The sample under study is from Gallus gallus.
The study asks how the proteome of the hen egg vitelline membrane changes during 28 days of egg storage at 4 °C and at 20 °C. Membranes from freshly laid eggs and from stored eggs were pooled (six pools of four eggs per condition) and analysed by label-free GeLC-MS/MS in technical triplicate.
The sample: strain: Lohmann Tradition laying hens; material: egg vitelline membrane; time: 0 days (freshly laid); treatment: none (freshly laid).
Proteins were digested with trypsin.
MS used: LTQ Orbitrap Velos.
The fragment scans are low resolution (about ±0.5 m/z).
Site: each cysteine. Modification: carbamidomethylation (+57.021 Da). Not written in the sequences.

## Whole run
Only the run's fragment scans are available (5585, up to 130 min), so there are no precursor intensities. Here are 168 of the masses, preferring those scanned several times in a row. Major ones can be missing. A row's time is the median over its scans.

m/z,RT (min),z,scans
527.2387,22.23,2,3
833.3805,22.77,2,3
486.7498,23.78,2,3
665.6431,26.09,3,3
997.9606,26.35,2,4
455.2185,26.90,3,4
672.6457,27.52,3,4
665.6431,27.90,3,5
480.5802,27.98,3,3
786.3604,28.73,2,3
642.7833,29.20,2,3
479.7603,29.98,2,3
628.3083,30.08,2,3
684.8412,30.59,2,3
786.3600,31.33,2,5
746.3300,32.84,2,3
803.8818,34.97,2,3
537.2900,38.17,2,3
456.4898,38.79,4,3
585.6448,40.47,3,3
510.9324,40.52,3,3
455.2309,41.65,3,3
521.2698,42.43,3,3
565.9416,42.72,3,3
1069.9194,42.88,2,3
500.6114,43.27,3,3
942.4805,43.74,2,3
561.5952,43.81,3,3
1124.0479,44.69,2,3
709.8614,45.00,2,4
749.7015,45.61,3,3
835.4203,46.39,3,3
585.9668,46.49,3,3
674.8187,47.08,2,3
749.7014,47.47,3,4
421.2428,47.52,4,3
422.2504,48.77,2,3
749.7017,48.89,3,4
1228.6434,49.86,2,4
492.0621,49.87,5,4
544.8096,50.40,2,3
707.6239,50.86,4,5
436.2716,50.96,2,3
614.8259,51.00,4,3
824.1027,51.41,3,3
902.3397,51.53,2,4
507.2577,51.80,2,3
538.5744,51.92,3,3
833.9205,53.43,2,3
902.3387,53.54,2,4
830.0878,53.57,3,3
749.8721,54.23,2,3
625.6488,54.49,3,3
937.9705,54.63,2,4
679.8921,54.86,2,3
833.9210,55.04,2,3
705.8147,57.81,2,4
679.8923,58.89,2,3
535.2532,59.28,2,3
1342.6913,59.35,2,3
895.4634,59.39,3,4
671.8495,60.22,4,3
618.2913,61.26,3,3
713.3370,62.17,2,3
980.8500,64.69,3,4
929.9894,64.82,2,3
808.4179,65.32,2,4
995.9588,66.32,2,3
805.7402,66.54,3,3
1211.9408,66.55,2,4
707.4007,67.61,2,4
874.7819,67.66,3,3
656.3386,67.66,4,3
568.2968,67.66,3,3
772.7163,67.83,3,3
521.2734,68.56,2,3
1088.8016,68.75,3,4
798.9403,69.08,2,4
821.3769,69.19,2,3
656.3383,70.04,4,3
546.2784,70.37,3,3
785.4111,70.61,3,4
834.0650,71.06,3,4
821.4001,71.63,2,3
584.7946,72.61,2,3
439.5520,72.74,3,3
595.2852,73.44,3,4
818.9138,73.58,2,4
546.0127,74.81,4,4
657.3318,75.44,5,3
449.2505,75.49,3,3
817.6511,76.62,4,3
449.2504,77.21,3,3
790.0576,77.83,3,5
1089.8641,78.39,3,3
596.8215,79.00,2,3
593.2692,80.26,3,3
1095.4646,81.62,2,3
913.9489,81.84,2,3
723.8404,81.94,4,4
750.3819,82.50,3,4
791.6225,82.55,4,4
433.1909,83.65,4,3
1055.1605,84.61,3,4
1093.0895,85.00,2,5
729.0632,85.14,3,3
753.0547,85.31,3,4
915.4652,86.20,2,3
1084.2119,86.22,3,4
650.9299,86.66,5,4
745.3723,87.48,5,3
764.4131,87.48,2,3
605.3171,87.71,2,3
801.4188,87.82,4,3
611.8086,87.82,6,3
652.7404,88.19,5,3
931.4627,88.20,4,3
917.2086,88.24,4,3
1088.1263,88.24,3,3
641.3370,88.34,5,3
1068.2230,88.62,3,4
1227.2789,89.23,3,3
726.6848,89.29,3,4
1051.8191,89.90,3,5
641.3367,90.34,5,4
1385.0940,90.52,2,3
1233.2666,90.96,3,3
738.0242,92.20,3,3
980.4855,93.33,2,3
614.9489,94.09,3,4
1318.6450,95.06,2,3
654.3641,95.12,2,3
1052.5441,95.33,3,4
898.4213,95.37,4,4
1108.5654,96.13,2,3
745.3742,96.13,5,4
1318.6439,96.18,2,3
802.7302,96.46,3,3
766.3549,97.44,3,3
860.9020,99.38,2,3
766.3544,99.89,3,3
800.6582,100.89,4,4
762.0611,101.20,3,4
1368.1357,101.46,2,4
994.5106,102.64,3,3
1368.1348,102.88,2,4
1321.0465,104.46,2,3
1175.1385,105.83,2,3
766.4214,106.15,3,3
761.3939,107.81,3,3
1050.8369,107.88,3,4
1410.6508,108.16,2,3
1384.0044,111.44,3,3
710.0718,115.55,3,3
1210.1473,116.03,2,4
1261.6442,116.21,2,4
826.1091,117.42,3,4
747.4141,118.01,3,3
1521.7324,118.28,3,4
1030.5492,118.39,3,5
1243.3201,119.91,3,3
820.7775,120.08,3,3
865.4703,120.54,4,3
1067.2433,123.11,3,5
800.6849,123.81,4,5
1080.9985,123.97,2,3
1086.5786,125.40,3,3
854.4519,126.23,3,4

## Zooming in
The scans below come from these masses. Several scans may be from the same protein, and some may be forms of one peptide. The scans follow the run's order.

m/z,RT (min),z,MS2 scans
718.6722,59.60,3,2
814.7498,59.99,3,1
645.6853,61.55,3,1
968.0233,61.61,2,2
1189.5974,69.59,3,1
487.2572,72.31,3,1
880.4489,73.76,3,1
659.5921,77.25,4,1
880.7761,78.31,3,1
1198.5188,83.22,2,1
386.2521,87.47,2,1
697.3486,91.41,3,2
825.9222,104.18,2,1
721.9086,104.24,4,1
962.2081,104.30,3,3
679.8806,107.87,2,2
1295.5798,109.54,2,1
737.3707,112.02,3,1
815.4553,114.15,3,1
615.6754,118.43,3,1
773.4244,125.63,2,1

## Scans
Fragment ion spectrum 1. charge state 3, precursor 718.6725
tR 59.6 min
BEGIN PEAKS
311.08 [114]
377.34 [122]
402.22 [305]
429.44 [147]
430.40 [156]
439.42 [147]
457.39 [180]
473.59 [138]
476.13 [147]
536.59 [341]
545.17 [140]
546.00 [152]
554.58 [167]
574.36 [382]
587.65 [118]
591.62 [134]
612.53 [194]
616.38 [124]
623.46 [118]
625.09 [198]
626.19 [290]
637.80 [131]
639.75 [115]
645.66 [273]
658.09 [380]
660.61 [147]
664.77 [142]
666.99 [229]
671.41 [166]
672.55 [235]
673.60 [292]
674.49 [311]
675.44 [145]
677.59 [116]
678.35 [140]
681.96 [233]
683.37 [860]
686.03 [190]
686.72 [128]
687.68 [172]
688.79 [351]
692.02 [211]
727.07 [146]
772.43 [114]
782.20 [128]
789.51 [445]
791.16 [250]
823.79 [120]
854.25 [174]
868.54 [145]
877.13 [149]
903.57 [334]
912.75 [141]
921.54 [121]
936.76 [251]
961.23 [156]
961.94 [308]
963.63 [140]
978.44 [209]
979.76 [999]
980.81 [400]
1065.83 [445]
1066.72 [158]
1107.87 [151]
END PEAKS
Peptide call: YDSEKAELEWNSGATAAVGR
Confidence: confident, 99%
Next best: none in contention
Peak assignments:
| m/z | ion |
|---|---|
| 402.22 | y4 |
| 574.36 | y6 |
| 789.51 | y9 |
| 903.57 | y10 |
| 623.46 | b5 |
| 683.37 | b11(2+) |
| 727.07 | b12(2+) |
| 791.16 | b14(2+) |
| 877.13 | b16(2+) |
| 912.75 | b17(2+) |
| 961.94 | b18(2+) |
| 674.49 | b11-18(2+) |
| 626.19 | y18(3+) or b10(2+) |

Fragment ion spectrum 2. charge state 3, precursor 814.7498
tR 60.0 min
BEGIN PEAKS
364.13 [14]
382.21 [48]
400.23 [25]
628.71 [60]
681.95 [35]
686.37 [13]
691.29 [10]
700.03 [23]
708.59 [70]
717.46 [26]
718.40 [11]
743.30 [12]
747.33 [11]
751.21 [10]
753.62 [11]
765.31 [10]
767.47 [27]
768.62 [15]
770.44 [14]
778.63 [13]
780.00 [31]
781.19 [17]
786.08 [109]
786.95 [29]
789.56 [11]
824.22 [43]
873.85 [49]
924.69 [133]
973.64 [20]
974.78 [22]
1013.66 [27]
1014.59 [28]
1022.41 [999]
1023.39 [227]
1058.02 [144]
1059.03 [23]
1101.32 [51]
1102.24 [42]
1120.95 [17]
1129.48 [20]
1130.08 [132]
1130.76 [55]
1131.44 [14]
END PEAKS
Peptide call: AP[Oxidation]GSAPVTVIYDNTNRPSNIPSR
Confidence: possible, 40%
Next best: other (possible, 60%)
Peak assignments:
| m/z | ion |
|---|---|
| 767.47 | y13(2+) |
| 824.22 | y14(2+) |
| 973.64 | y17(2+) |
| 1022.41 | y18(2+) |
| 681.95 | y18(3+) |
| 1058.02 | y19(2+) |
| 1101.32 | y20(2+) |
| 1130.08 | y21(2+) |
| 400.23 | b5 |
| 382.21 | b5-18 |

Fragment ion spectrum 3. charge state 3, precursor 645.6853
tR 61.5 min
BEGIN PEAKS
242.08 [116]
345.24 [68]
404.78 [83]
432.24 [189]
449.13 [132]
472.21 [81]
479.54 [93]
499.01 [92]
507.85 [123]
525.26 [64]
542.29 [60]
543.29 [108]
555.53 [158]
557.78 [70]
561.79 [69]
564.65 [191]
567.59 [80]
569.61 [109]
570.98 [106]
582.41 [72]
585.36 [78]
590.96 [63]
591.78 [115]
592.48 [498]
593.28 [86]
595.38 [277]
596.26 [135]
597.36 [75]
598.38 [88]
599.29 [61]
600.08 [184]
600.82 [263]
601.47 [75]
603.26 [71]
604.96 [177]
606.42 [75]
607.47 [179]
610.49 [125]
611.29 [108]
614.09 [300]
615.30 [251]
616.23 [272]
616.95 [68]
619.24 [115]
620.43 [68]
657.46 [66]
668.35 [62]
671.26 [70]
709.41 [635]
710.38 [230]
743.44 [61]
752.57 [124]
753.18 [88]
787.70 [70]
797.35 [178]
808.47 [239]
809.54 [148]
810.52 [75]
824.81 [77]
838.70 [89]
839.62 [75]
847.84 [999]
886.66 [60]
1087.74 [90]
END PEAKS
Peptide call: LQTELKTEALVNYSPTK
Confidence: confident, 99%
Next best: none in contention
Peak assignments:
| m/z | ion |
|---|---|
| 345.24 | y3 |
| 432.24 | y4 |
| 595.38 | y5 |
| 709.41 | y6 |
| 808.47 | y7 |
| 404.78 | y7(2+) |
| 561.79 | y10(2+) |
| 847.84 | y15(2+) |
| 242.08 | b2 |
| 585.36 | b5 |
| 507.85 | b9(2+) |
| 564.65 | b10(2+) |
| 614.09 | b11(2+) |
| 752.57 | b13(2+) |
| 499.01 | b9-18(2+) |
| 555.53 | b10-18(2+) |
| 604.96 | b11-18(2+) |
| 743.44 | b13-18(2+) |
| 472.21 | b4 or b8(2+) |
| 596.26 | y5+i |
| 710.38 | y6+i |
| 809.54 | y7+i |

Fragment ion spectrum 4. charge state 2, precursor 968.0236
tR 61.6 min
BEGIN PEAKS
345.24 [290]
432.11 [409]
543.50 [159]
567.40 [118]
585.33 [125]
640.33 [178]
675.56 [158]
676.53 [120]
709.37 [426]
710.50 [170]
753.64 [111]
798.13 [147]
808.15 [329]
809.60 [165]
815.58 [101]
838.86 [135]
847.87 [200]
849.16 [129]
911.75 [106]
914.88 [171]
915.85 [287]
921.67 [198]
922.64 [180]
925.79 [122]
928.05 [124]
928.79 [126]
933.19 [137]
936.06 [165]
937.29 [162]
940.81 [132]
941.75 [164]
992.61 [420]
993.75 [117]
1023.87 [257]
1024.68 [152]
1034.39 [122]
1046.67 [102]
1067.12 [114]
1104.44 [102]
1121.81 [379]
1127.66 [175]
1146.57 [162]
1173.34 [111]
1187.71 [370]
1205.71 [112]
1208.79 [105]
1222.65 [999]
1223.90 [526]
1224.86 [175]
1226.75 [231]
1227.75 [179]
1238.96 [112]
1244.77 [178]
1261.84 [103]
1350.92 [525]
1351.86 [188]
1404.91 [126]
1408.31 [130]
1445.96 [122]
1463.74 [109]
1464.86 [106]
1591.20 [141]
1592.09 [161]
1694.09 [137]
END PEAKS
The same neutral mass as scan 3, in a different charge state and at about the same time. Recurring here: scan 3's b5, y3, y4 and y6.
Peptide call: LQTELKTEALVNYSPTK
Confidence: confident, 99%
Next best: none in contention
Peak assignments:
| m/z | ion |
|---|---|
| 345.24 | y3 |
| 432.11 | y4 |
| 709.37 | y6 |
| 921.67 | y8 |
| 992.61 | y9 |
| 1121.81 | y10 |
| 1222.65 | y11 |
| 1350.92 | y12 |
| 1463.74 | y13 |
| 911.75 | y16(2+) |
| 585.33 | b5 |
| 1127.66 | b10 |
| 1226.75 | b11 |
| 567.40 | b5-18 |
| 1208.79 | b11-18 |
| 710.50 | y6+i |
| 993.75 | y9+i |
| 1227.75 | b11+i |
| 1351.86 | y12+i |
| 1464.86 | y13+i |

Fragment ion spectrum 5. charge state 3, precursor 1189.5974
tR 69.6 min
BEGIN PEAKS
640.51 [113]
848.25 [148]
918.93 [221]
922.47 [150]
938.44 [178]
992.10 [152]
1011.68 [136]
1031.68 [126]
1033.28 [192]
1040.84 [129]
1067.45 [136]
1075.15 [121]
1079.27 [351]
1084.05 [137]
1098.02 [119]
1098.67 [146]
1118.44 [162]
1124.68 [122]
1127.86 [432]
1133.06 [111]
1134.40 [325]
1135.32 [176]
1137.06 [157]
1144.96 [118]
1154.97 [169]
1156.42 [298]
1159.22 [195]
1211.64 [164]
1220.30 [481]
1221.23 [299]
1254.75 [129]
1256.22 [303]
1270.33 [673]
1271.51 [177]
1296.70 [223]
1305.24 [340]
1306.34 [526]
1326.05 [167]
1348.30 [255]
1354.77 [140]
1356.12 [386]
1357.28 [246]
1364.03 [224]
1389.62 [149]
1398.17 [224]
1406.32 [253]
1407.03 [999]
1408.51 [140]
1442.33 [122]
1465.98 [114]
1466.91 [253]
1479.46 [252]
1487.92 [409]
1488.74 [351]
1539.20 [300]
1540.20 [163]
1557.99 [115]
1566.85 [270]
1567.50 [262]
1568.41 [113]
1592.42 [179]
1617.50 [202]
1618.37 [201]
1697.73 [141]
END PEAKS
Peptide call: unknown

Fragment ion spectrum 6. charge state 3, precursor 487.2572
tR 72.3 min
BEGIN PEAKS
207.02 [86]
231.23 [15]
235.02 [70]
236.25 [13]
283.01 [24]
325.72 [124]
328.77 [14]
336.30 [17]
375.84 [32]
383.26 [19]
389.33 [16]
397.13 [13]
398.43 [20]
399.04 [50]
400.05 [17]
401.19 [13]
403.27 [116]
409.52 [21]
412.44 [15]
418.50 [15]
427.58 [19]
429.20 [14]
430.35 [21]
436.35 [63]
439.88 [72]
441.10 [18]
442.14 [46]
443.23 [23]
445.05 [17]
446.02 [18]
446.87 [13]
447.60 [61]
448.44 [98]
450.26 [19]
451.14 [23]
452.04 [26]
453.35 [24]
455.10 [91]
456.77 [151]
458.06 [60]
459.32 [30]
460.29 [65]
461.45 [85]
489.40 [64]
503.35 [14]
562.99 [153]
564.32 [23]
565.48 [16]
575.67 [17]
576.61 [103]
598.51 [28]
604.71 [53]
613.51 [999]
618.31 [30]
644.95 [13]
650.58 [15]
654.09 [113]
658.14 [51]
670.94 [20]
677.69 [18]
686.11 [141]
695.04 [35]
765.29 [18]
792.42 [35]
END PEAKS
Peptide call: AYTFVIDFNNKK
Confidence: confident, 99%
Next best: none in contention
Peak assignments:
| m/z | ion |
|---|---|
| 325.72 | y5(2+) |
| 439.88 | y7(2+) |
| 489.40 | y8(2+) |
| 562.99 | y9(2+) |
| 613.51 | y10(2+) |
| 695.04 | y11(2+) |
| 235.02 | b2 |
| 686.11 | y11-18(2+) |
| 564.32 | b5-18 |
| 792.42 | b7-18 |
| 207.02 | a2 |

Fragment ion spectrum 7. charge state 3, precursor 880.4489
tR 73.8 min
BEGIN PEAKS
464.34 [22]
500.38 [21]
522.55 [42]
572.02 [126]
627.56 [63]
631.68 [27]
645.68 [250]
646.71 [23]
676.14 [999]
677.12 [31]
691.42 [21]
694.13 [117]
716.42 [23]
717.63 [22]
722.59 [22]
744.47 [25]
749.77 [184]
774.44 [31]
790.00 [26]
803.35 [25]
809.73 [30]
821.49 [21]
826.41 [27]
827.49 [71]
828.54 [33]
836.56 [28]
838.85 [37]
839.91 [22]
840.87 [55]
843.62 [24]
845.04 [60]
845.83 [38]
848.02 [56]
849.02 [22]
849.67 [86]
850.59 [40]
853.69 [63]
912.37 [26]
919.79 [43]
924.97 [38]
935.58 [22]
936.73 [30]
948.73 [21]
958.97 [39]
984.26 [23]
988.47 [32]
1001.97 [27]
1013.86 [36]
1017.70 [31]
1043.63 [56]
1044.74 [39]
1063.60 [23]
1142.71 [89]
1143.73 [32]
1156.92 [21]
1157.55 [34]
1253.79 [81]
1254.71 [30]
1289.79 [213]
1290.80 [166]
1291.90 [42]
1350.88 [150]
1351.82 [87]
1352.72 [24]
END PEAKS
Peptide call: ASNARPPSVYVFPPPTEQLNGNQR
Confidence: probable, 90%
Next best: none in contention
Peak assignments:
| m/z | ion |
|---|---|
| 1253.79 | y11 |
| 1350.88 | y12 |
| 676.14 | y12(2+) |
| 749.77 | y13(2+) |
| 500.38 | b5 |
| 1043.63 | b10 |
| 1142.71 | b11 |
| 572.02 | b11(2+) |
| 1289.79 | b12 |
| 645.68 | b12(2+) |
| 694.13 | b13(2+) |
| 1044.74 | b10+i |
| 1143.73 | b11+i |
| 1254.71 | y11+i |
| 1290.80 | b12+i |
| 1351.82 | y12+i |

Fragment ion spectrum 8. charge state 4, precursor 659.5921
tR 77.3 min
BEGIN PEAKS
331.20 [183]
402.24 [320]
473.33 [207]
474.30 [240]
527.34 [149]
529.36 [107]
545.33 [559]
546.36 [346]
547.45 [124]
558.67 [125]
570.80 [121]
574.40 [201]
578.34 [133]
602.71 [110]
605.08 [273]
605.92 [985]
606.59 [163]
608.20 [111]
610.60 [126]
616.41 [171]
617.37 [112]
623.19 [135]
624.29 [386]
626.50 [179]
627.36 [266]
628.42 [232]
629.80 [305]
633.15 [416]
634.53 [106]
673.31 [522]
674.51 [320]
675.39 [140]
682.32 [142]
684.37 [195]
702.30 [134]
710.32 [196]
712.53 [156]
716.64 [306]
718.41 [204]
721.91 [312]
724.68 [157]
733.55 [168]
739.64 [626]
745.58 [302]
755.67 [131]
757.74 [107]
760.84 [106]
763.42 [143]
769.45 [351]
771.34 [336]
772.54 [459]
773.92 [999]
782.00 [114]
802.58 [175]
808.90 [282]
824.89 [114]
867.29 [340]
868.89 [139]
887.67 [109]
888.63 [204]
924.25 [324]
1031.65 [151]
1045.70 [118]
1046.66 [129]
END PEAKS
Compared with scan 1, this peptide measures about 481.34 Da heavier. Recurring here: scan 1's y4 and y6. Shifted by that mass, divided by the ion's charge: scan 1's b11(2+) to 924.25 (b15(2+) here), b14(2+) to 1031.65 (b18(2+) here).
Peptide call: VLLRYDSEKAELEWNSGATAAVGR
Confidence: confident, 99%
Next best: none in contention
Peak assignments:
| m/z | ion |
|---|---|
| 331.20 | y3 |
| 402.24 | y4 |
| 473.33 | y5 |
| 574.40 | y6 |
| 702.30 | y8 |
| 545.33 | y11(2+) |
| 773.92 | b13(2+) |
| 867.29 | b14(2+) |
| 924.25 | b15(2+) |
| 1031.65 | b18(2+) |
| 745.58 | b20(3+) |
| 769.45 | b21(3+) |
| 684.37 | y8-18 |
| 627.36 | b5-18 or y7-18 |
| 721.91 | b19(3+) or y14-18(2+) |

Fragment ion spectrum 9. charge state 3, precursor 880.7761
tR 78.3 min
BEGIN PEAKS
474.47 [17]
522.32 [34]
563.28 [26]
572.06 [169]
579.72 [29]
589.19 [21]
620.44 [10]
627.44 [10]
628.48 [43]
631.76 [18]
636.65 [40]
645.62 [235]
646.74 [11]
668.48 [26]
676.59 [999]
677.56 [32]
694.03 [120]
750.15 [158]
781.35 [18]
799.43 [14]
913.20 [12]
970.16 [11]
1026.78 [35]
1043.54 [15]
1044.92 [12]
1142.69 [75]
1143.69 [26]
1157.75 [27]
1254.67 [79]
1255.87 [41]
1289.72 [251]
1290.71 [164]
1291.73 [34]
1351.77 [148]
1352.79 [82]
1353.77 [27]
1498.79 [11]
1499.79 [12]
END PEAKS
Compared with scan 7, this peptide measures about 0.98 Da heavier. The peaks in common include that scan's b11, b11(2+), b12, b12(2+), b13(2+), y12(2+) and y13(2+).
Peptide call: ASNARPPSVYVFPPPTEQLN[Deamidated]GNQR
Confidence: likely, 80%
Next best: ASNARPPSVYVFPPPTEQLNGN[Deamidated]QR (unlikely, 5%); other (unlikely, 15%)
Peak assignments (top candidate):
| m/z | ion |
|---|---|
| 589.19 | y5 |
| 1157.75 | y10 |
| 1254.67 | y11 |
| 1351.77 | y12 |
| 676.59 | y12(2+) |
| 1498.79 | y13 |
| 750.15 | y13(2+) |
| 522.32 | b10(2+) |
| 1142.69 | b11 |
| 572.06 | b11(2+) |
| 1289.72 | b12 |
| 645.62 | b12(2+) |
| 694.03 | b13(2+) |
| 1026.78 | b19(2+) |
| 1143.69 | b11+i |
| 1255.87 | y11+i |
| 1290.71 | b12+i |
| 1352.79 | y12+i |
| 1499.79 | y13+i |

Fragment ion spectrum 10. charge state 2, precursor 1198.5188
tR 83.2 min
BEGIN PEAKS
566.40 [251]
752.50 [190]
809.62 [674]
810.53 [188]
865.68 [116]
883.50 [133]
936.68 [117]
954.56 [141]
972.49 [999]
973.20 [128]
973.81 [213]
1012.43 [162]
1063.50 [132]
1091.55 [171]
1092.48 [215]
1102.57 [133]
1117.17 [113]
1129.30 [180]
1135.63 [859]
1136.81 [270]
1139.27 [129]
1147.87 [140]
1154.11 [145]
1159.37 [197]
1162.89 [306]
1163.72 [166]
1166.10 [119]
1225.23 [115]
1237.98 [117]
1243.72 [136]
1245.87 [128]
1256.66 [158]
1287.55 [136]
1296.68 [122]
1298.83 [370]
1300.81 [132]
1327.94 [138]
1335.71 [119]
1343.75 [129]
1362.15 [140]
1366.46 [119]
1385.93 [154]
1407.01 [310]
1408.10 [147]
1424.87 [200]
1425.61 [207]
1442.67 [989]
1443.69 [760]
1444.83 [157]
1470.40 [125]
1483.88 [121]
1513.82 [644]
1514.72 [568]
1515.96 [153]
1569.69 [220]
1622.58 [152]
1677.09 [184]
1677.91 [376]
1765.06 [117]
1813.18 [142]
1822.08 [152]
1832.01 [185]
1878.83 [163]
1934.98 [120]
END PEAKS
Peptide call: ITCSGGGSYAGSYYYGWYQQK
Confidence: confident, 99%
Next best: none in contention
Peak assignments:
| m/z | ion |
|---|---|
| 566.40 | y4 |
| 752.50 | y5 |
| 809.62 | y6 |
| 972.49 | y7 |
| 1135.63 | y8 |
| 1298.83 | y9 |
| 1385.93 | y10 |
| 1442.67 | y11 |
| 1513.82 | y12 |
| 1677.09 | y13 |
| 1934.98 | y17 |
| 1091.55 | y19(2+) |
| 883.50 | b9 |
| 1243.72 | b13-18 |
| 1569.69 | b15-18 |
| 954.56 | b10 or y7-18 |
| 1424.87 | b14 or y11-18 |
| 810.53 | y6+i |
| 1136.81 | y8+i |
| 1443.69 | y11+i |
| 1514.72 | y12+i |

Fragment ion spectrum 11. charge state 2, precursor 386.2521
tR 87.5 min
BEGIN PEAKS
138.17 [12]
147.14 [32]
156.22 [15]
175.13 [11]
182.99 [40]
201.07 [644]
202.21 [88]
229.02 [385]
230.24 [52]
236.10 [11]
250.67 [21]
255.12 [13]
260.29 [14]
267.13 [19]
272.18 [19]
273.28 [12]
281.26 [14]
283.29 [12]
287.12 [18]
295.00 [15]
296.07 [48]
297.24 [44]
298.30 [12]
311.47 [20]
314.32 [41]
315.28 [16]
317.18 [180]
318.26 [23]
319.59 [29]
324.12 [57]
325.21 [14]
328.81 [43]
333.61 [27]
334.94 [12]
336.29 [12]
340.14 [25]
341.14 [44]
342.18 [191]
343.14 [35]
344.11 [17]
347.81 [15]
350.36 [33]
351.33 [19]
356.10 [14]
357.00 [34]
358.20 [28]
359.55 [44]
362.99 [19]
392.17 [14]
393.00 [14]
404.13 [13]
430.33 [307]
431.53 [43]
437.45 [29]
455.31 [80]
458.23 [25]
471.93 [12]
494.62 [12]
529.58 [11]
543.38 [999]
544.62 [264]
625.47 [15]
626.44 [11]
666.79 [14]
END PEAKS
Peptide call: DLLLGLK
Confidence: confident, 99%
Next best: none in contention
Peak assignments:
| m/z | ion |
|---|---|
| 147.14 | y1 |
| 317.18 | y3 |
| 430.33 | y4 |
| 543.38 | y5 |
| 328.81 | y6(2+) |
| 229.02 | b2 |
| 342.18 | b3 |
| 455.31 | b4 |
| 324.12 | b3-18 |
| 201.07 | a2 |
| 314.32 | a3 |

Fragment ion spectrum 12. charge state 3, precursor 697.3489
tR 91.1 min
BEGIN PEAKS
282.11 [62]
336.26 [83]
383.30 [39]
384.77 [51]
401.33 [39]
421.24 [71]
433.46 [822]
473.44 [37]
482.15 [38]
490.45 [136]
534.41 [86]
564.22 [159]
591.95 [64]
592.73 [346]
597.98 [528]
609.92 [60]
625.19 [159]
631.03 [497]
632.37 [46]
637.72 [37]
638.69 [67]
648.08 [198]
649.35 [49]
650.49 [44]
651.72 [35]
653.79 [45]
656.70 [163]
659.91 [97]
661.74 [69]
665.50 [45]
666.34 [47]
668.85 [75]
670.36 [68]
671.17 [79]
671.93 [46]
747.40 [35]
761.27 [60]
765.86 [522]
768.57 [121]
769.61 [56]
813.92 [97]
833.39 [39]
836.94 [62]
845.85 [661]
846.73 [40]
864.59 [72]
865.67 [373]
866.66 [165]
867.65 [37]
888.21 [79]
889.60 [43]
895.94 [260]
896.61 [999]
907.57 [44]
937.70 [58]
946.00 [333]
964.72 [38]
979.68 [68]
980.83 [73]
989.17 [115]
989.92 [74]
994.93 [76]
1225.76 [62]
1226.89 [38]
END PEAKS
Peptide call: LSVTCM[Oxidation]AQGFNPPHLFVR
Confidence: confident, 99%
Next best: none in contention
Peak assignments:
| m/z | ion |
|---|---|
| 421.24 | y3 |
| 534.41 | y4 |
| 336.26 | y5(2+) |
| 768.57 | y6 |
| 865.67 | y7 |
| 433.46 | y7(2+) |
| 979.68 | y8 |
| 490.45 | y8(2+) |
| 592.73 | y10(2+) |
| 656.70 | y11(2+) |
| 765.86 | y13(2+) |
| 845.85 | y14(2+) |
| 895.94 | y15(2+) |
| 597.98 | y15(3+) |
| 631.03 | y16(3+) |
| 989.17 | y17(2+) |
| 659.91 | y17(3+) |
| 401.33 | b4 |
| 907.57 | b8 |
| 1225.76 | b11 |
| 648.08 | y11-17(2+) |
| 383.30 | b4-18 |
| 564.22 | y9(2+) or y14(3+) |
| 769.61 | y6+i |
| 866.66 | y7+i |
| 1226.89 | b11+i |

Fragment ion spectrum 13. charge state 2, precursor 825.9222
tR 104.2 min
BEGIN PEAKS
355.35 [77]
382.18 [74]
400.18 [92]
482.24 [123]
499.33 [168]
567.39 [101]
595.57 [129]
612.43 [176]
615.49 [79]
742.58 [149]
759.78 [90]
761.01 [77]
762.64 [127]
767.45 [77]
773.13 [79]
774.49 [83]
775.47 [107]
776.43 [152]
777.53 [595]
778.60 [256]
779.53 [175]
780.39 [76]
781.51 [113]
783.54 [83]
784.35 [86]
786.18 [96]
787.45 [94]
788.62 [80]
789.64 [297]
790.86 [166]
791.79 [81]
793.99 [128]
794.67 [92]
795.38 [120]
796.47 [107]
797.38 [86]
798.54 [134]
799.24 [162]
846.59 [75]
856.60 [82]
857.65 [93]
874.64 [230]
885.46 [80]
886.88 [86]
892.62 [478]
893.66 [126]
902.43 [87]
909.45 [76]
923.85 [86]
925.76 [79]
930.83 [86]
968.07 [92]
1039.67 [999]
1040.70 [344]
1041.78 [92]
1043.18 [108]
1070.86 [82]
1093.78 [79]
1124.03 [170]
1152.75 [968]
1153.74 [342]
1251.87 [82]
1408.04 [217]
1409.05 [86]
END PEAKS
Peptide call: VEGNVIFDPSSYVPK
Confidence: confident, 99%
Next best: none in contention
Peak assignments:
| m/z | ion |
|---|---|
| 777.53 | y7 |
| 892.62 | y8 |
| 1039.67 | y9 |
| 1152.75 | y10 |
| 1251.87 | y11 |
| 776.43 | y14(2+) |
| 400.18 | b4 |
| 499.33 | b5 |
| 612.43 | b6 |
| 874.64 | b8 |
| 767.45 | y14-18(2+) |
| 382.18 | b4-18 |
| 742.58 | b7-17 |
| 856.60 | b8-18 |
| 846.59 | a8 |
| 778.60 | y7+i |
| 893.66 | y8+i |
| 1040.70 | y9+i |
| 1153.74 | y10+i |

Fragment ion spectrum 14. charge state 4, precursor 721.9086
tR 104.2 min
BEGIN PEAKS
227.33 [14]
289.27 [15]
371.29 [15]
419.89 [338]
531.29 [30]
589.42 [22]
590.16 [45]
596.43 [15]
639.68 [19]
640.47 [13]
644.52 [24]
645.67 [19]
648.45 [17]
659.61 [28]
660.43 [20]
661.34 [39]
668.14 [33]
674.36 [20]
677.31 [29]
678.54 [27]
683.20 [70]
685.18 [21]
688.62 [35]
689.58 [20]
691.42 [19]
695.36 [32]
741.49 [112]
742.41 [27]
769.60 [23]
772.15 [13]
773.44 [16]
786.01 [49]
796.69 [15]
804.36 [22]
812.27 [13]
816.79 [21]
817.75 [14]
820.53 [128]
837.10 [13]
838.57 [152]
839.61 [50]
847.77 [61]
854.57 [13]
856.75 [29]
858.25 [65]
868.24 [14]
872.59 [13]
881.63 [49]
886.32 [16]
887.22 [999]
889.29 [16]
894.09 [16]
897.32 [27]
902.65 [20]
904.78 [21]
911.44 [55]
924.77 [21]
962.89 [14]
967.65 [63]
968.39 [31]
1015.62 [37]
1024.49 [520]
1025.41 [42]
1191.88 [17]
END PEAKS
Peptide call: LLSISNTLHLVSPAKTEEIPPLIENR
Confidence: confident, 99%
Next best: none in contention
Peak assignments:
| m/z | ion |
|---|---|
| 531.29 | y4 |
| 644.52 | y5 |
| 741.49 | y6 |
| 419.89 | y7(2+) |
| 847.77 | y15(2+) |
| 897.32 | y16(2+) |
| 887.22 | y24(3+) |
| 688.62 | b13(2+) |
| 967.65 | b18(2+) |
| 1024.49 | b19(2+) |
| 820.53 | y7-18 or y22(3+) |
| 838.57 | y7 or b16(2+) |
| 742.41 | y6+i |

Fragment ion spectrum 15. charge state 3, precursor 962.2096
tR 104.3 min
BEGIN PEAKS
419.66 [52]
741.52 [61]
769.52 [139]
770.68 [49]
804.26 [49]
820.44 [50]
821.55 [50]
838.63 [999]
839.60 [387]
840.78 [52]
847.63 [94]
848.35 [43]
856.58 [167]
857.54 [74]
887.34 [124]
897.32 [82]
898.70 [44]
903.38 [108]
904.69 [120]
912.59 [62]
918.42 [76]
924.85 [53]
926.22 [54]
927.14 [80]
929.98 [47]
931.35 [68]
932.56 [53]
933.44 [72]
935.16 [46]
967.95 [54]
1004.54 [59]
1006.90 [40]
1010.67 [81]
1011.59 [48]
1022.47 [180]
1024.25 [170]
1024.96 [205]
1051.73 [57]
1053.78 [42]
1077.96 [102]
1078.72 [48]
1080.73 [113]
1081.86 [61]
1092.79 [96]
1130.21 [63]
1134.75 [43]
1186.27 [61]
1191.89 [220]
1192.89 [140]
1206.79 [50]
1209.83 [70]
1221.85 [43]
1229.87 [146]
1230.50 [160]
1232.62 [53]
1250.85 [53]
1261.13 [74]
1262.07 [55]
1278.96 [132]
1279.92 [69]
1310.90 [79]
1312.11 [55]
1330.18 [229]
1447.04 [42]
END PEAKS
Same neutral mass as scan 14, in a different charge state and at about the same time. Recurring here: that scan's b19(2+), y6, y15(2+) and y16(2+).
Peptide call: LLSISNTLHLVSPAKTEEIPPLIENR
Confidence: confident, 99%
Next best: none in contention
Peak assignments:
| m/z | ion |
|---|---|
| 741.52 | y6 |
| 838.63 | y7 |
| 1080.73 | y9 |
| 1209.83 | y10 |
| 1310.90 | y11 |
| 804.26 | y14(2+) |
| 847.63 | y15(2+) |
| 897.32 | y16(2+) |
| 1022.47 | y18(2+) |
| 1186.27 | y21(2+) |
| 1229.87 | y22(2+) |
| 1330.18 | y24(2+) |
| 1092.79 | b10 |
| 1191.89 | b11 |
| 1278.96 | b12 |
| 1447.04 | b14 |
| 903.38 | b17(2+) |
| 1024.25 | b19(2+) |
| 821.55 | y7-17 |
| 1250.85 | a12 |
| 839.60 | y7+i |
| 1081.86 | y9+i |
| 1192.89 | b11+i |
| 1279.92 | b12+i |

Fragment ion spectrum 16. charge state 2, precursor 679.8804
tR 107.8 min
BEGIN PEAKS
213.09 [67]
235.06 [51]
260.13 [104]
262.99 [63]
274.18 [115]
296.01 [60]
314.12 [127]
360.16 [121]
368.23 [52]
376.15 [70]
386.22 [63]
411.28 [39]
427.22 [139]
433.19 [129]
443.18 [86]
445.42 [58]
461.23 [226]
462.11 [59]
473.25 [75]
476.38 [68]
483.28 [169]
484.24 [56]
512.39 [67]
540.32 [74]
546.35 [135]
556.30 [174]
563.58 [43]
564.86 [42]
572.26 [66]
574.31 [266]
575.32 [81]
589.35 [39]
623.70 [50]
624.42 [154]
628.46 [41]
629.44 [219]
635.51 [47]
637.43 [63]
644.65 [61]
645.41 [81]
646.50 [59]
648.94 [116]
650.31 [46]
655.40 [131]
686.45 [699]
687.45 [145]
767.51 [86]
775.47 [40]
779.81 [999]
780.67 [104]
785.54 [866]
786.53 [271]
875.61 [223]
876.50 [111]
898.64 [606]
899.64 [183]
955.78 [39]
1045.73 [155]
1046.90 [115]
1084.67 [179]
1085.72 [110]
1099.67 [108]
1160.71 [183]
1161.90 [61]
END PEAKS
Peptide call: TPDFIVPLTDLK
Confidence: confident, 99%
Next best: none in contention
Peak assignments:
| m/z | ion |
|---|---|
| 260.13 | y2 |
| 476.38 | y4 |
| 589.35 | y5 |
| 686.45 | y6 |
| 785.54 | y7 |
| 898.64 | y8 |
| 1045.73 | y9 |
| 1160.71 | y10 |
| 629.44 | y11(2+) |
| 314.12 | b3 |
| 461.23 | b4 |
| 574.31 | b5 |
| 1099.67 | b10 |
| 767.51 | y7-18 |
| 443.18 | b4-18 |
| 556.30 | b5-18 |
| 655.40 | b6-18 |
| 433.19 | a4 |
| 546.35 | a5 |
| 645.41 | a6 |
| 462.11 | b4+i |
| 575.32 | b5+i |
| 687.45 | y6+i |
| 786.53 | y7+i |
| 899.64 | y8+i |
| 1046.90 | y9+i |
| 1161.90 | y10+i |

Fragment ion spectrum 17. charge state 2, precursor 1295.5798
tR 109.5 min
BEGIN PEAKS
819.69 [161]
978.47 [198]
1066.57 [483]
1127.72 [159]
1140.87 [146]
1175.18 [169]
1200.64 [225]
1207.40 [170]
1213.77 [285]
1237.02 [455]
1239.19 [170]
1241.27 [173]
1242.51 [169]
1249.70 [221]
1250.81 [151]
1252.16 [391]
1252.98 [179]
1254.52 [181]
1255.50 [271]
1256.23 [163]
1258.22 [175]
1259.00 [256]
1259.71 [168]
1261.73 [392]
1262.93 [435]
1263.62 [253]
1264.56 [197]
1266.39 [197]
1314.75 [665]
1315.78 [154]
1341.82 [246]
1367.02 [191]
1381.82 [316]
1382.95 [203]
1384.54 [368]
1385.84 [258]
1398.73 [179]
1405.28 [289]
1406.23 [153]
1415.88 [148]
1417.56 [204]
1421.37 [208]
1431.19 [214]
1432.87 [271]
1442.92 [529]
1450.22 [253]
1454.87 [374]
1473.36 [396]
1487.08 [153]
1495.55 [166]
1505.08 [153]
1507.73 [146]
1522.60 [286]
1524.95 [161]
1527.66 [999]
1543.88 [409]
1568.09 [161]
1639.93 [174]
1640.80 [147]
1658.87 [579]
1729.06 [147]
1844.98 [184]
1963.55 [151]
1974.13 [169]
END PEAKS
Peptide call: ISVTESEWDTGATFSCVVEGEMR
Confidence: confident, 99%
Next best: none in contention
Peak assignments:
| m/z | ion |
|---|---|
| 819.69 | y7 |
| 1066.57 | y9 |
| 1213.77 | y10 |
| 1314.75 | y11 |
| 1385.84 | y12 |
| 1442.92 | y13 |
| 1543.88 | y14 |
| 1658.87 | y15 |
| 1844.98 | y16 |
| 1974.13 | y17 |
| 1239.19 | y22(2+) |
| 1524.95 | b14 |
| 1315.78 | y11+i |

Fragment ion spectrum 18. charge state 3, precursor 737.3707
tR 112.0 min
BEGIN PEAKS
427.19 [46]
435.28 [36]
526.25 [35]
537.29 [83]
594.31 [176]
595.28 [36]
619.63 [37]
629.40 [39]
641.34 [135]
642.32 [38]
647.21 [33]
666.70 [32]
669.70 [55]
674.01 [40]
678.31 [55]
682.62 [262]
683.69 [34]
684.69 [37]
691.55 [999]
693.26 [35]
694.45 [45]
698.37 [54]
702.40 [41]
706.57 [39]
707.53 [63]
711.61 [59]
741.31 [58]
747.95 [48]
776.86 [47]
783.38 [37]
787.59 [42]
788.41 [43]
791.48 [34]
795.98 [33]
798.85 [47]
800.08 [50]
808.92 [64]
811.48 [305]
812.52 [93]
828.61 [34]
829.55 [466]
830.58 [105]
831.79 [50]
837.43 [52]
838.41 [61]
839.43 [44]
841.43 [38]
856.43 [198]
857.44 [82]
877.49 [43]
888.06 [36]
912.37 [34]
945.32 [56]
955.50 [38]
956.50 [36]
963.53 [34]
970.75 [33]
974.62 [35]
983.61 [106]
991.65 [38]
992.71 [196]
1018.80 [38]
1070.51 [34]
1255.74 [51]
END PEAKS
Peptide call: ILTSDVSIPDVDVDFGTNFR
Confidence: confident, 99%
Next best: none in contention
Peak assignments:
| m/z | ion |
|---|---|
| 537.29 | y4 |
| 594.31 | y5 |
| 741.31 | y6 |
| 856.43 | y7 |
| 955.50 | y8 |
| 1070.51 | y9 |
| 691.55 | y12(2+) |
| 747.95 | y13(2+) |
| 791.48 | y14(2+) |
| 992.71 | y18(2+) |
| 629.40 | b6 |
| 829.55 | b8 |
| 1255.74 | b12 |
| 808.92 | b15(2+) |
| 837.43 | b16(2+) |
| 838.41 | y7-18 |
| 682.62 | y12-18(2+) |
| 983.61 | y18-18(2+) |
| 698.37 | b7-18 |
| 811.48 | b8-18 |
| 595.28 | y5+i |
| 812.52 | b8-18+i |
| 830.58 | b8+i |
| 857.44 | y7+i |

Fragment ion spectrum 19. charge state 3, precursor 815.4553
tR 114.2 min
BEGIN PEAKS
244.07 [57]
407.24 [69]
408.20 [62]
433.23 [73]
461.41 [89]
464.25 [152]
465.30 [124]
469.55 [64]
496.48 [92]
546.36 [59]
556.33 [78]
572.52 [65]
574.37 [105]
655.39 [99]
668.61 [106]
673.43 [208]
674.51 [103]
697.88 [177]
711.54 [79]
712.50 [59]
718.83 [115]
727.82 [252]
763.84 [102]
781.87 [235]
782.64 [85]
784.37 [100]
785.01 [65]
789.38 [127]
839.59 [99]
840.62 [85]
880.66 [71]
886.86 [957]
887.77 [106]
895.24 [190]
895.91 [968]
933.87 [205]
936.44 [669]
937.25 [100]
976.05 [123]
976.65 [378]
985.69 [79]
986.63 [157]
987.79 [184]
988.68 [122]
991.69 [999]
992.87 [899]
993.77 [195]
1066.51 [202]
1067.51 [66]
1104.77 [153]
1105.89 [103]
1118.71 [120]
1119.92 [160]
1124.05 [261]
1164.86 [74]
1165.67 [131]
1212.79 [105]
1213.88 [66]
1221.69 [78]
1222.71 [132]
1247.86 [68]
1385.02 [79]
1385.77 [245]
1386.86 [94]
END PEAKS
Peptide call: TPDFIVPLTDLKIPSYEINIR
Confidence: probable, 90%
Next best: none in contention
Peak assignments:
| m/z | ion |
|---|---|
| 991.69 | y8 |
| 496.48 | y8(2+) |
| 1104.77 | y9 |
| 886.86 | y15(2+) |
| 936.44 | y16(2+) |
| 1066.51 | y18(2+) |
| 711.54 | y18(3+) |
| 1124.05 | y19(2+) |
| 461.41 | b4 |
| 574.37 | b5 |
| 1212.79 | b11 |
| 727.82 | b13(2+) |
| 556.33 | b5-18 |
| 655.39 | b6-18 |
| 546.36 | a5 |
| 673.43 | b6 or y11(2+) |
| 781.87 | y13(2+) or y20(3+) |
| 1105.89 | y9+i |
| 1213.88 | b11+i |

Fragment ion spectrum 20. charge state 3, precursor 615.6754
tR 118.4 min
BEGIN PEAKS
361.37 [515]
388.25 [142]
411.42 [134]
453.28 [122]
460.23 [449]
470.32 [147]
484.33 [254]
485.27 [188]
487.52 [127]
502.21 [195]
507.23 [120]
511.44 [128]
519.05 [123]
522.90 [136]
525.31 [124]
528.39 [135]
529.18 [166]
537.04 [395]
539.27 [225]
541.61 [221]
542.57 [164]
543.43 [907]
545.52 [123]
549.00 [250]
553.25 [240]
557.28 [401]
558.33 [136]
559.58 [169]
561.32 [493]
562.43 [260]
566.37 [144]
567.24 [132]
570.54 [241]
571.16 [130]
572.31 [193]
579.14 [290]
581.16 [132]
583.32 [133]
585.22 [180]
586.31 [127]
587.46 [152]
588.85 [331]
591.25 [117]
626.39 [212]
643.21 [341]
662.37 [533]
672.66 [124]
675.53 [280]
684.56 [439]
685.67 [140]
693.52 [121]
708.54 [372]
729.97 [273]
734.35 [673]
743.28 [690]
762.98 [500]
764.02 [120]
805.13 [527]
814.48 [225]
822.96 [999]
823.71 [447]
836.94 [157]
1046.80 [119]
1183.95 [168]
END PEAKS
Peptide call: SLWDILKLDVTTVADR
Confidence: confident, 99%
Next best: none in contention
Peak assignments:
| m/z | ion |
|---|---|
| 361.37 | y3 |
| 460.23 | y4 |
| 561.32 | y5 |
| 662.37 | y6 |
| 559.58 | y10(2+) |
| 672.66 | y12(2+) |
| 729.97 | y13(2+) |
| 822.96 | y14(2+) |
| 502.21 | b4 |
| 643.21 | b11(2+) |
| 693.52 | b12(2+) |
| 743.28 | b13(2+) |
| 484.33 | b4-18 |
| 684.56 | b12-18(2+) |

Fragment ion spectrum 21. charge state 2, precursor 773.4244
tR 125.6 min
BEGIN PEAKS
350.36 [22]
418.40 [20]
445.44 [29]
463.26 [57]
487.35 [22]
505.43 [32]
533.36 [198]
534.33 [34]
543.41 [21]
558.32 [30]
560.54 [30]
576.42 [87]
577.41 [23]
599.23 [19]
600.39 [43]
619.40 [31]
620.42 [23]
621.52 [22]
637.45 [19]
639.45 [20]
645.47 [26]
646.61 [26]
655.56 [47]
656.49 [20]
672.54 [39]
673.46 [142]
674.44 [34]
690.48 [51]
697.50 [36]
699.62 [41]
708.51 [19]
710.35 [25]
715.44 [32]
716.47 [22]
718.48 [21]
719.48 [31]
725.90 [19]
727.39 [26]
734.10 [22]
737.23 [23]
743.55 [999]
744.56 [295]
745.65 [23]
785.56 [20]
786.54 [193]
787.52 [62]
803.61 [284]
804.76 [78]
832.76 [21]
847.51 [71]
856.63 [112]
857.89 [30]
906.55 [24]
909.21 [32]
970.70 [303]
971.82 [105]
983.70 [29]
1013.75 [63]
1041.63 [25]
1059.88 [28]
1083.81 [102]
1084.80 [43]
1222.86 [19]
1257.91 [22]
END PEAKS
Peptide call: N[Deamidated]SFLINIPLPFGGR
Confidence: probable, 95%
Next best: none in contention
Peak assignments:
| m/z | ion |
|---|---|
| 533.36 | y5 |
| 743.55 | y7 |
| 856.63 | y8 |
| 970.70 | y9 |
| 1083.81 | y10 |
| 350.36 | b3 |
| 463.26 | b4 |
| 576.42 | b5 |
| 690.48 | b6 |
| 803.61 | b7 |
| 1013.75 | b9 |
| 1257.91 | b11 |
| 418.40 | y4-18 |
| 445.44 | b4-18 |
| 558.32 | b5-18 |
| 673.46 | b6-17 |
| 785.56 | b7-18 |
| 786.54 | b7-17 |
| 534.33 | y5+i |
| 577.41 | b5+i |
| 674.44 | b6-17+i |
| 744.56 | y7+i |
| 787.52 | b7-17+i |
| 804.76 | b7+i |
| 971.82 | y9+i |
| 1084.80 | y10+i |

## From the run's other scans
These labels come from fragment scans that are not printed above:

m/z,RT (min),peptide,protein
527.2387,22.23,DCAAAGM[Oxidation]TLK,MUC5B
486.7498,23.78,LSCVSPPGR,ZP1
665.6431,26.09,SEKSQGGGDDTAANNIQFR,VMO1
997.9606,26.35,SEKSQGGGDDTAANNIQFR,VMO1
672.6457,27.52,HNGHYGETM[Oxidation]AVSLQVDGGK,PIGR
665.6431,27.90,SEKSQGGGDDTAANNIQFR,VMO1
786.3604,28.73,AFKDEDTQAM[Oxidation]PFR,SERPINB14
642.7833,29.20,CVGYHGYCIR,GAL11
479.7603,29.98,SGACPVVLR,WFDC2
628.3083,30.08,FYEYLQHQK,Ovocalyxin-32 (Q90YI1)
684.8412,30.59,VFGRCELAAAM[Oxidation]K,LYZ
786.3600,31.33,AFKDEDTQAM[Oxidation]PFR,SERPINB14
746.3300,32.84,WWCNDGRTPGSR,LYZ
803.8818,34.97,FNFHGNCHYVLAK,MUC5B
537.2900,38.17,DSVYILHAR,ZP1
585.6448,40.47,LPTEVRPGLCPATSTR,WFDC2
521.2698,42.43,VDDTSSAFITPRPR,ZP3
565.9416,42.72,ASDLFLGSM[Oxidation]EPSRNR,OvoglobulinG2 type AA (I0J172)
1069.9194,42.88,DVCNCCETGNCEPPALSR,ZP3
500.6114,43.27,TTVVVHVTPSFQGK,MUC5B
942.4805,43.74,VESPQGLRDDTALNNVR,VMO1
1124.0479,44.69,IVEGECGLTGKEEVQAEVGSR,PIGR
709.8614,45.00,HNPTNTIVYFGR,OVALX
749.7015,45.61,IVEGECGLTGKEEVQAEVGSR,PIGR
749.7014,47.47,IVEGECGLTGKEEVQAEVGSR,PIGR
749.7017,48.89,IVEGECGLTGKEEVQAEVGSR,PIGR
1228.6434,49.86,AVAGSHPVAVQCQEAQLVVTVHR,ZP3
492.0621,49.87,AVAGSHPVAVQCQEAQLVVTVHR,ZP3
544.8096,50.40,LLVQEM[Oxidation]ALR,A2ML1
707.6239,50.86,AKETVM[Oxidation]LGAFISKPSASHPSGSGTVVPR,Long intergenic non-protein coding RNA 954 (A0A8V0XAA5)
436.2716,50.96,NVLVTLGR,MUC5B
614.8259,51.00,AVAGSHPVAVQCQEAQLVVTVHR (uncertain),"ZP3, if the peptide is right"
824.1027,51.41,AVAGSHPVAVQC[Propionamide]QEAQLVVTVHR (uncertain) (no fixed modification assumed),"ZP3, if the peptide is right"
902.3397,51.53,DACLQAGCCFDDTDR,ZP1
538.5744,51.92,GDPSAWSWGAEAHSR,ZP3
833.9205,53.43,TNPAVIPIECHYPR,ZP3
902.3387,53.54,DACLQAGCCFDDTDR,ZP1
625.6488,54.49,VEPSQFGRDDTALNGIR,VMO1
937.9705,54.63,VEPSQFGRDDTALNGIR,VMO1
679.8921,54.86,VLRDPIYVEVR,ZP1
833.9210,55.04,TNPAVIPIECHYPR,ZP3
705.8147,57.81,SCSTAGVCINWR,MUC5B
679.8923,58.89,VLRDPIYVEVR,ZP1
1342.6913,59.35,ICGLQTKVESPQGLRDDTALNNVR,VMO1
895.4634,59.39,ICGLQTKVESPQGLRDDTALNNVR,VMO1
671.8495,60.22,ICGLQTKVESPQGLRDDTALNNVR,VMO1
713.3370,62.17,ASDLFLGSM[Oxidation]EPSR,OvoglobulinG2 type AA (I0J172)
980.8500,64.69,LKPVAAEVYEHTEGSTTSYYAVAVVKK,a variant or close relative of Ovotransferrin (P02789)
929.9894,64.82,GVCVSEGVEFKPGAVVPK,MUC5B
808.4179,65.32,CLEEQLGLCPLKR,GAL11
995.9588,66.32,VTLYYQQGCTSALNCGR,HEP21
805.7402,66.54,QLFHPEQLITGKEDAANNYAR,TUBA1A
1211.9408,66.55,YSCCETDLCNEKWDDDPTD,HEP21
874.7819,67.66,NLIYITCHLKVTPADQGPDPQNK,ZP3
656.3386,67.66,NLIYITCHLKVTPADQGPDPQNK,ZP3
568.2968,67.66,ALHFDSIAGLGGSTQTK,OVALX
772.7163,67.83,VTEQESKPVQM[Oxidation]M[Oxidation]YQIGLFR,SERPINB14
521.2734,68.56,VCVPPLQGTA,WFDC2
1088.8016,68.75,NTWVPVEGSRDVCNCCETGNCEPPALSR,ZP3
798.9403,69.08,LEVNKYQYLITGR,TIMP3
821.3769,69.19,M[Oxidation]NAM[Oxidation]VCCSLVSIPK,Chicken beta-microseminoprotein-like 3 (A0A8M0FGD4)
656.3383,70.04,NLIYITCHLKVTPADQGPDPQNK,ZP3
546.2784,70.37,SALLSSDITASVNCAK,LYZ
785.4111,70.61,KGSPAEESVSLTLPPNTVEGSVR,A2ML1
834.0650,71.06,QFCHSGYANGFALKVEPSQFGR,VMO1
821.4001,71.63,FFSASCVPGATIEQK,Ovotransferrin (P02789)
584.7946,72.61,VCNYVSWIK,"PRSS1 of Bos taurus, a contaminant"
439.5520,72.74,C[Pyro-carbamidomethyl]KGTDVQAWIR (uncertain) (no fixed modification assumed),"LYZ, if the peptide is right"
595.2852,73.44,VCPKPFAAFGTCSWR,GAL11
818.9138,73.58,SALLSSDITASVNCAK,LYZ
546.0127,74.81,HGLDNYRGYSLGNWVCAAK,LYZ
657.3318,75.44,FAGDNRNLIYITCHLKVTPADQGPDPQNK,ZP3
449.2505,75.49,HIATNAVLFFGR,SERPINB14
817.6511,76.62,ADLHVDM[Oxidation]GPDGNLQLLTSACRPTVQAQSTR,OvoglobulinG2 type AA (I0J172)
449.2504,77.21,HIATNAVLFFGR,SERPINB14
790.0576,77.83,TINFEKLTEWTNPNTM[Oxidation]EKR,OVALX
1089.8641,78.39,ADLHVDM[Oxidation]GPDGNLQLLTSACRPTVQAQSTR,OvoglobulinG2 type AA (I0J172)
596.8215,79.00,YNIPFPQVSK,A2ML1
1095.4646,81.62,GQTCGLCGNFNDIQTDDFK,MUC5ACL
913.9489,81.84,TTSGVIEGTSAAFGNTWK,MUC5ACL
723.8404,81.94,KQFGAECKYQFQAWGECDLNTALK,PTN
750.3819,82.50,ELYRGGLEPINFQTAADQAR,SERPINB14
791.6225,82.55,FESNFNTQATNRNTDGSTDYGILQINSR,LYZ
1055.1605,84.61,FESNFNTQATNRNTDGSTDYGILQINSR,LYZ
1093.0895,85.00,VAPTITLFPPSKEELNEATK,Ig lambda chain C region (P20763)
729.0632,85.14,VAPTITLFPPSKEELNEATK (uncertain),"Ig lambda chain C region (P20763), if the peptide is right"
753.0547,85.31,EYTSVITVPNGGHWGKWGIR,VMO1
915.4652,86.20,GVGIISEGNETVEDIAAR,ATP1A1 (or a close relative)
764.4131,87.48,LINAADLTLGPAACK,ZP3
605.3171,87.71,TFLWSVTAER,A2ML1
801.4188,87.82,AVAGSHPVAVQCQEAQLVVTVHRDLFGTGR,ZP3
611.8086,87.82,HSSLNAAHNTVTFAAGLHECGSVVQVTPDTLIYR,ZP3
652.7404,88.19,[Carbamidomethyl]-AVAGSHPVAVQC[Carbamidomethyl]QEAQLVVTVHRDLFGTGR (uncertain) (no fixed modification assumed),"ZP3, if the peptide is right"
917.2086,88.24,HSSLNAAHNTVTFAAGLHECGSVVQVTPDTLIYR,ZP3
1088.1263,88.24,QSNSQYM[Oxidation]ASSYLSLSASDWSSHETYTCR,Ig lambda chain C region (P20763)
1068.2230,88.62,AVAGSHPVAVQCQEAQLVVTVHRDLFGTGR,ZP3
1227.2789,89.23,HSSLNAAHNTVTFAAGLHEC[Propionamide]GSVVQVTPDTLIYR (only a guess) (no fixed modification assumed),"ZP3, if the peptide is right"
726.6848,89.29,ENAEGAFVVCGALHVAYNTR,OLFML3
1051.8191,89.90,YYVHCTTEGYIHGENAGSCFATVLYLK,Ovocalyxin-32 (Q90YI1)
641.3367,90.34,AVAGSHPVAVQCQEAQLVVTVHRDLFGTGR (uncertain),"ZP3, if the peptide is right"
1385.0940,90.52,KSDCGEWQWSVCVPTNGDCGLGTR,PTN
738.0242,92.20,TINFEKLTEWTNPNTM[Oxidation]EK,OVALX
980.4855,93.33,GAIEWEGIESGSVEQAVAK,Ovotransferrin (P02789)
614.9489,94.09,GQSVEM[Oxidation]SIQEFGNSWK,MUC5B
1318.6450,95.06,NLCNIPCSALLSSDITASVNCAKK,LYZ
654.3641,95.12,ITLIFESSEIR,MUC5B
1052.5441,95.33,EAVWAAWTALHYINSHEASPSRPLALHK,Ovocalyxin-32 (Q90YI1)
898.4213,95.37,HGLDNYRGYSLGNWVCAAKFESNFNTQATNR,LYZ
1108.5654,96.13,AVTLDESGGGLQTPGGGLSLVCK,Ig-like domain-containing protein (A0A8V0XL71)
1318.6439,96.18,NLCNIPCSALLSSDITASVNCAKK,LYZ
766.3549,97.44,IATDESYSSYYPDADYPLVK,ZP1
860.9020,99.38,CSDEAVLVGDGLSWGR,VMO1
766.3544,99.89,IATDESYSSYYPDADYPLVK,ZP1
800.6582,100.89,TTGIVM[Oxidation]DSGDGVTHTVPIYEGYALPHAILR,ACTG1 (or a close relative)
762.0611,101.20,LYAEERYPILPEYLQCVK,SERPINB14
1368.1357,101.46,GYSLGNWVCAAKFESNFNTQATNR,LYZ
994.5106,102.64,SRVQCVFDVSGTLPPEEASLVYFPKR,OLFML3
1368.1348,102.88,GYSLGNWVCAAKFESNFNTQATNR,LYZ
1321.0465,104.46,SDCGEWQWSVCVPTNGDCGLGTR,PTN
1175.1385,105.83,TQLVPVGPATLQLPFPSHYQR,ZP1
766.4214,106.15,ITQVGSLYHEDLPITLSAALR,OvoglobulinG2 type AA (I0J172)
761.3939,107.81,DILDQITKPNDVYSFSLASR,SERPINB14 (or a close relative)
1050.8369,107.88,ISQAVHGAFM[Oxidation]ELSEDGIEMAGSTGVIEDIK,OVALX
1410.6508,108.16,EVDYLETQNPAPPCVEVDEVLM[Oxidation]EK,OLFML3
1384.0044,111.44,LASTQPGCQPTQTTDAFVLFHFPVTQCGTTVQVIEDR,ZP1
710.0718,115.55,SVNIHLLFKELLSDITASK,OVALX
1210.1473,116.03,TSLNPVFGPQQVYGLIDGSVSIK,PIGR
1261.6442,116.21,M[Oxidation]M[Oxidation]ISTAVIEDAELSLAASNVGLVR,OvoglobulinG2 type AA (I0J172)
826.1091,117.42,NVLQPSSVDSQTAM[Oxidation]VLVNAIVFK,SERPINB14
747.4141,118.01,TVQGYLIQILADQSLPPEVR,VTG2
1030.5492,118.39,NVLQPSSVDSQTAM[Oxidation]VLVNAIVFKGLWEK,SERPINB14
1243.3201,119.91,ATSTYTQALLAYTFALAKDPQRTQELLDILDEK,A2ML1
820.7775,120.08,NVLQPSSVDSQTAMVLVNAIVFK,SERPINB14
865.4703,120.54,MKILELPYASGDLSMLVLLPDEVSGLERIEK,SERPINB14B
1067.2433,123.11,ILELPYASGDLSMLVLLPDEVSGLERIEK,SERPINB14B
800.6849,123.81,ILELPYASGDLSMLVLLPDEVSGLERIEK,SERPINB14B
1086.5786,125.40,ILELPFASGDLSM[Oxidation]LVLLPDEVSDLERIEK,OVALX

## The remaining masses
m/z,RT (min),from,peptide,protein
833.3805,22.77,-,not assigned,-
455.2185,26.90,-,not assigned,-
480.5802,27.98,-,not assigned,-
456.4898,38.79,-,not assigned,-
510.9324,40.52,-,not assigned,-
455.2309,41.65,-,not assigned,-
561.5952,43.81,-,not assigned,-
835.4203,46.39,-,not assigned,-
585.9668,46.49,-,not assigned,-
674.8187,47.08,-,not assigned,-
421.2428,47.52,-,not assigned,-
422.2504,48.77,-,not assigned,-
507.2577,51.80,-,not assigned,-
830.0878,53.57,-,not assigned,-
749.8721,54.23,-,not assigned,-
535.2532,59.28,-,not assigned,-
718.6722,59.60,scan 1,YDSEKAELEWNSGATAAVGR,APOB
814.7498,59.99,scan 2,AP[Oxidation]GSAPVTVIYDNTNRPSNIPSR (only a guess),"Ig-like domain-containing protein (A0A8V0ZZJ1), if the peptide is right"
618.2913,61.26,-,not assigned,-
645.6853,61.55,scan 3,LQTELKTEALVNYSPTK,APOB
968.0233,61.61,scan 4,LQTELKTEALVNYSPTK,APOB
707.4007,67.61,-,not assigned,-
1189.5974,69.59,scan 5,not assigned,-
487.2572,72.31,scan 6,AYTFVIDFNNKK,APOB
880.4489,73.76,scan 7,ASNARPPSVYVFPPPTEQLNGNQR,Ig mu chain C region (P01875)
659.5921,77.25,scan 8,VLLRYDSEKAELEWNSGATAAVGR,APOB
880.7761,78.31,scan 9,ASNARPPSVYVFPPPTEQLN[Deamidated]GNQR (site uncertain),Ig mu chain C region (P01875)
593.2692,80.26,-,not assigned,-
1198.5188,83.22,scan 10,ITCSGGGSYAGSYYYGWYQQK,Ig-like domain-containing protein (A0A8V0ZZJ1)
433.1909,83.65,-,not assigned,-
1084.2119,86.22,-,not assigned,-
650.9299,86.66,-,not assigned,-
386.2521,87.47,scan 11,DLLLGLK,APOB
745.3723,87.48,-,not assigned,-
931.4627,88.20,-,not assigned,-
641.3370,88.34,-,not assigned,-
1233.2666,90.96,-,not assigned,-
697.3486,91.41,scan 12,LSVTCM[Oxidation]AQGFNPPHLFVR,Ig mu chain C region (P01875)
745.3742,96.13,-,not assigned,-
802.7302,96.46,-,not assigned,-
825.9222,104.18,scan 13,VEGNVIFDPSSYVPK,APOB
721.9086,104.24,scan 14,LLSISNTLHLVSPAKTEEIPPLIENR,APOB
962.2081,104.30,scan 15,LLSISNTLHLVSPAKTEEIPPLIENR,APOB
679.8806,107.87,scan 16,TPDFIVPLTDLK,APOB
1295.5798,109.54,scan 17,ISVTESEWDTGATFSCVVEGEMR,Ig mu chain C region (P01875)
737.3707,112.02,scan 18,ILTSDVSIPDVDVDFGTNFR,APOB
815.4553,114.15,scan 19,TPDFIVPLTDLKIPSYEINIR,APOB
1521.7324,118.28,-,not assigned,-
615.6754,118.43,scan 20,SLWDILKLDVTTVADR,APOB
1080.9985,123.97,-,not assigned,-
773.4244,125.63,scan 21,N[Deamidated]SFLINIPLPFGGR,APOB
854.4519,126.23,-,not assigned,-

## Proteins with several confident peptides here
- Scans 1, 3, 4, 6, 8, 11, 13, 14, 15, 16, 18, 19, 20 and 21: 12 peptides of Apolipoprotein B (APOB, A0A8V0XV56). These scans cover residues 647-661, 927-952, 1051-1070, 1081-1092, 1121-1137, 1157-1180, 1284-1297, 2605-2625, 3677-3692 and 4060-4066 of its 4631 residues.
- Scans 7, 9, 12 and 17: 3 peptides of Ig mu chain C region (P01875). These scans cover residues 175-197 and 316-357 of its 446 residues.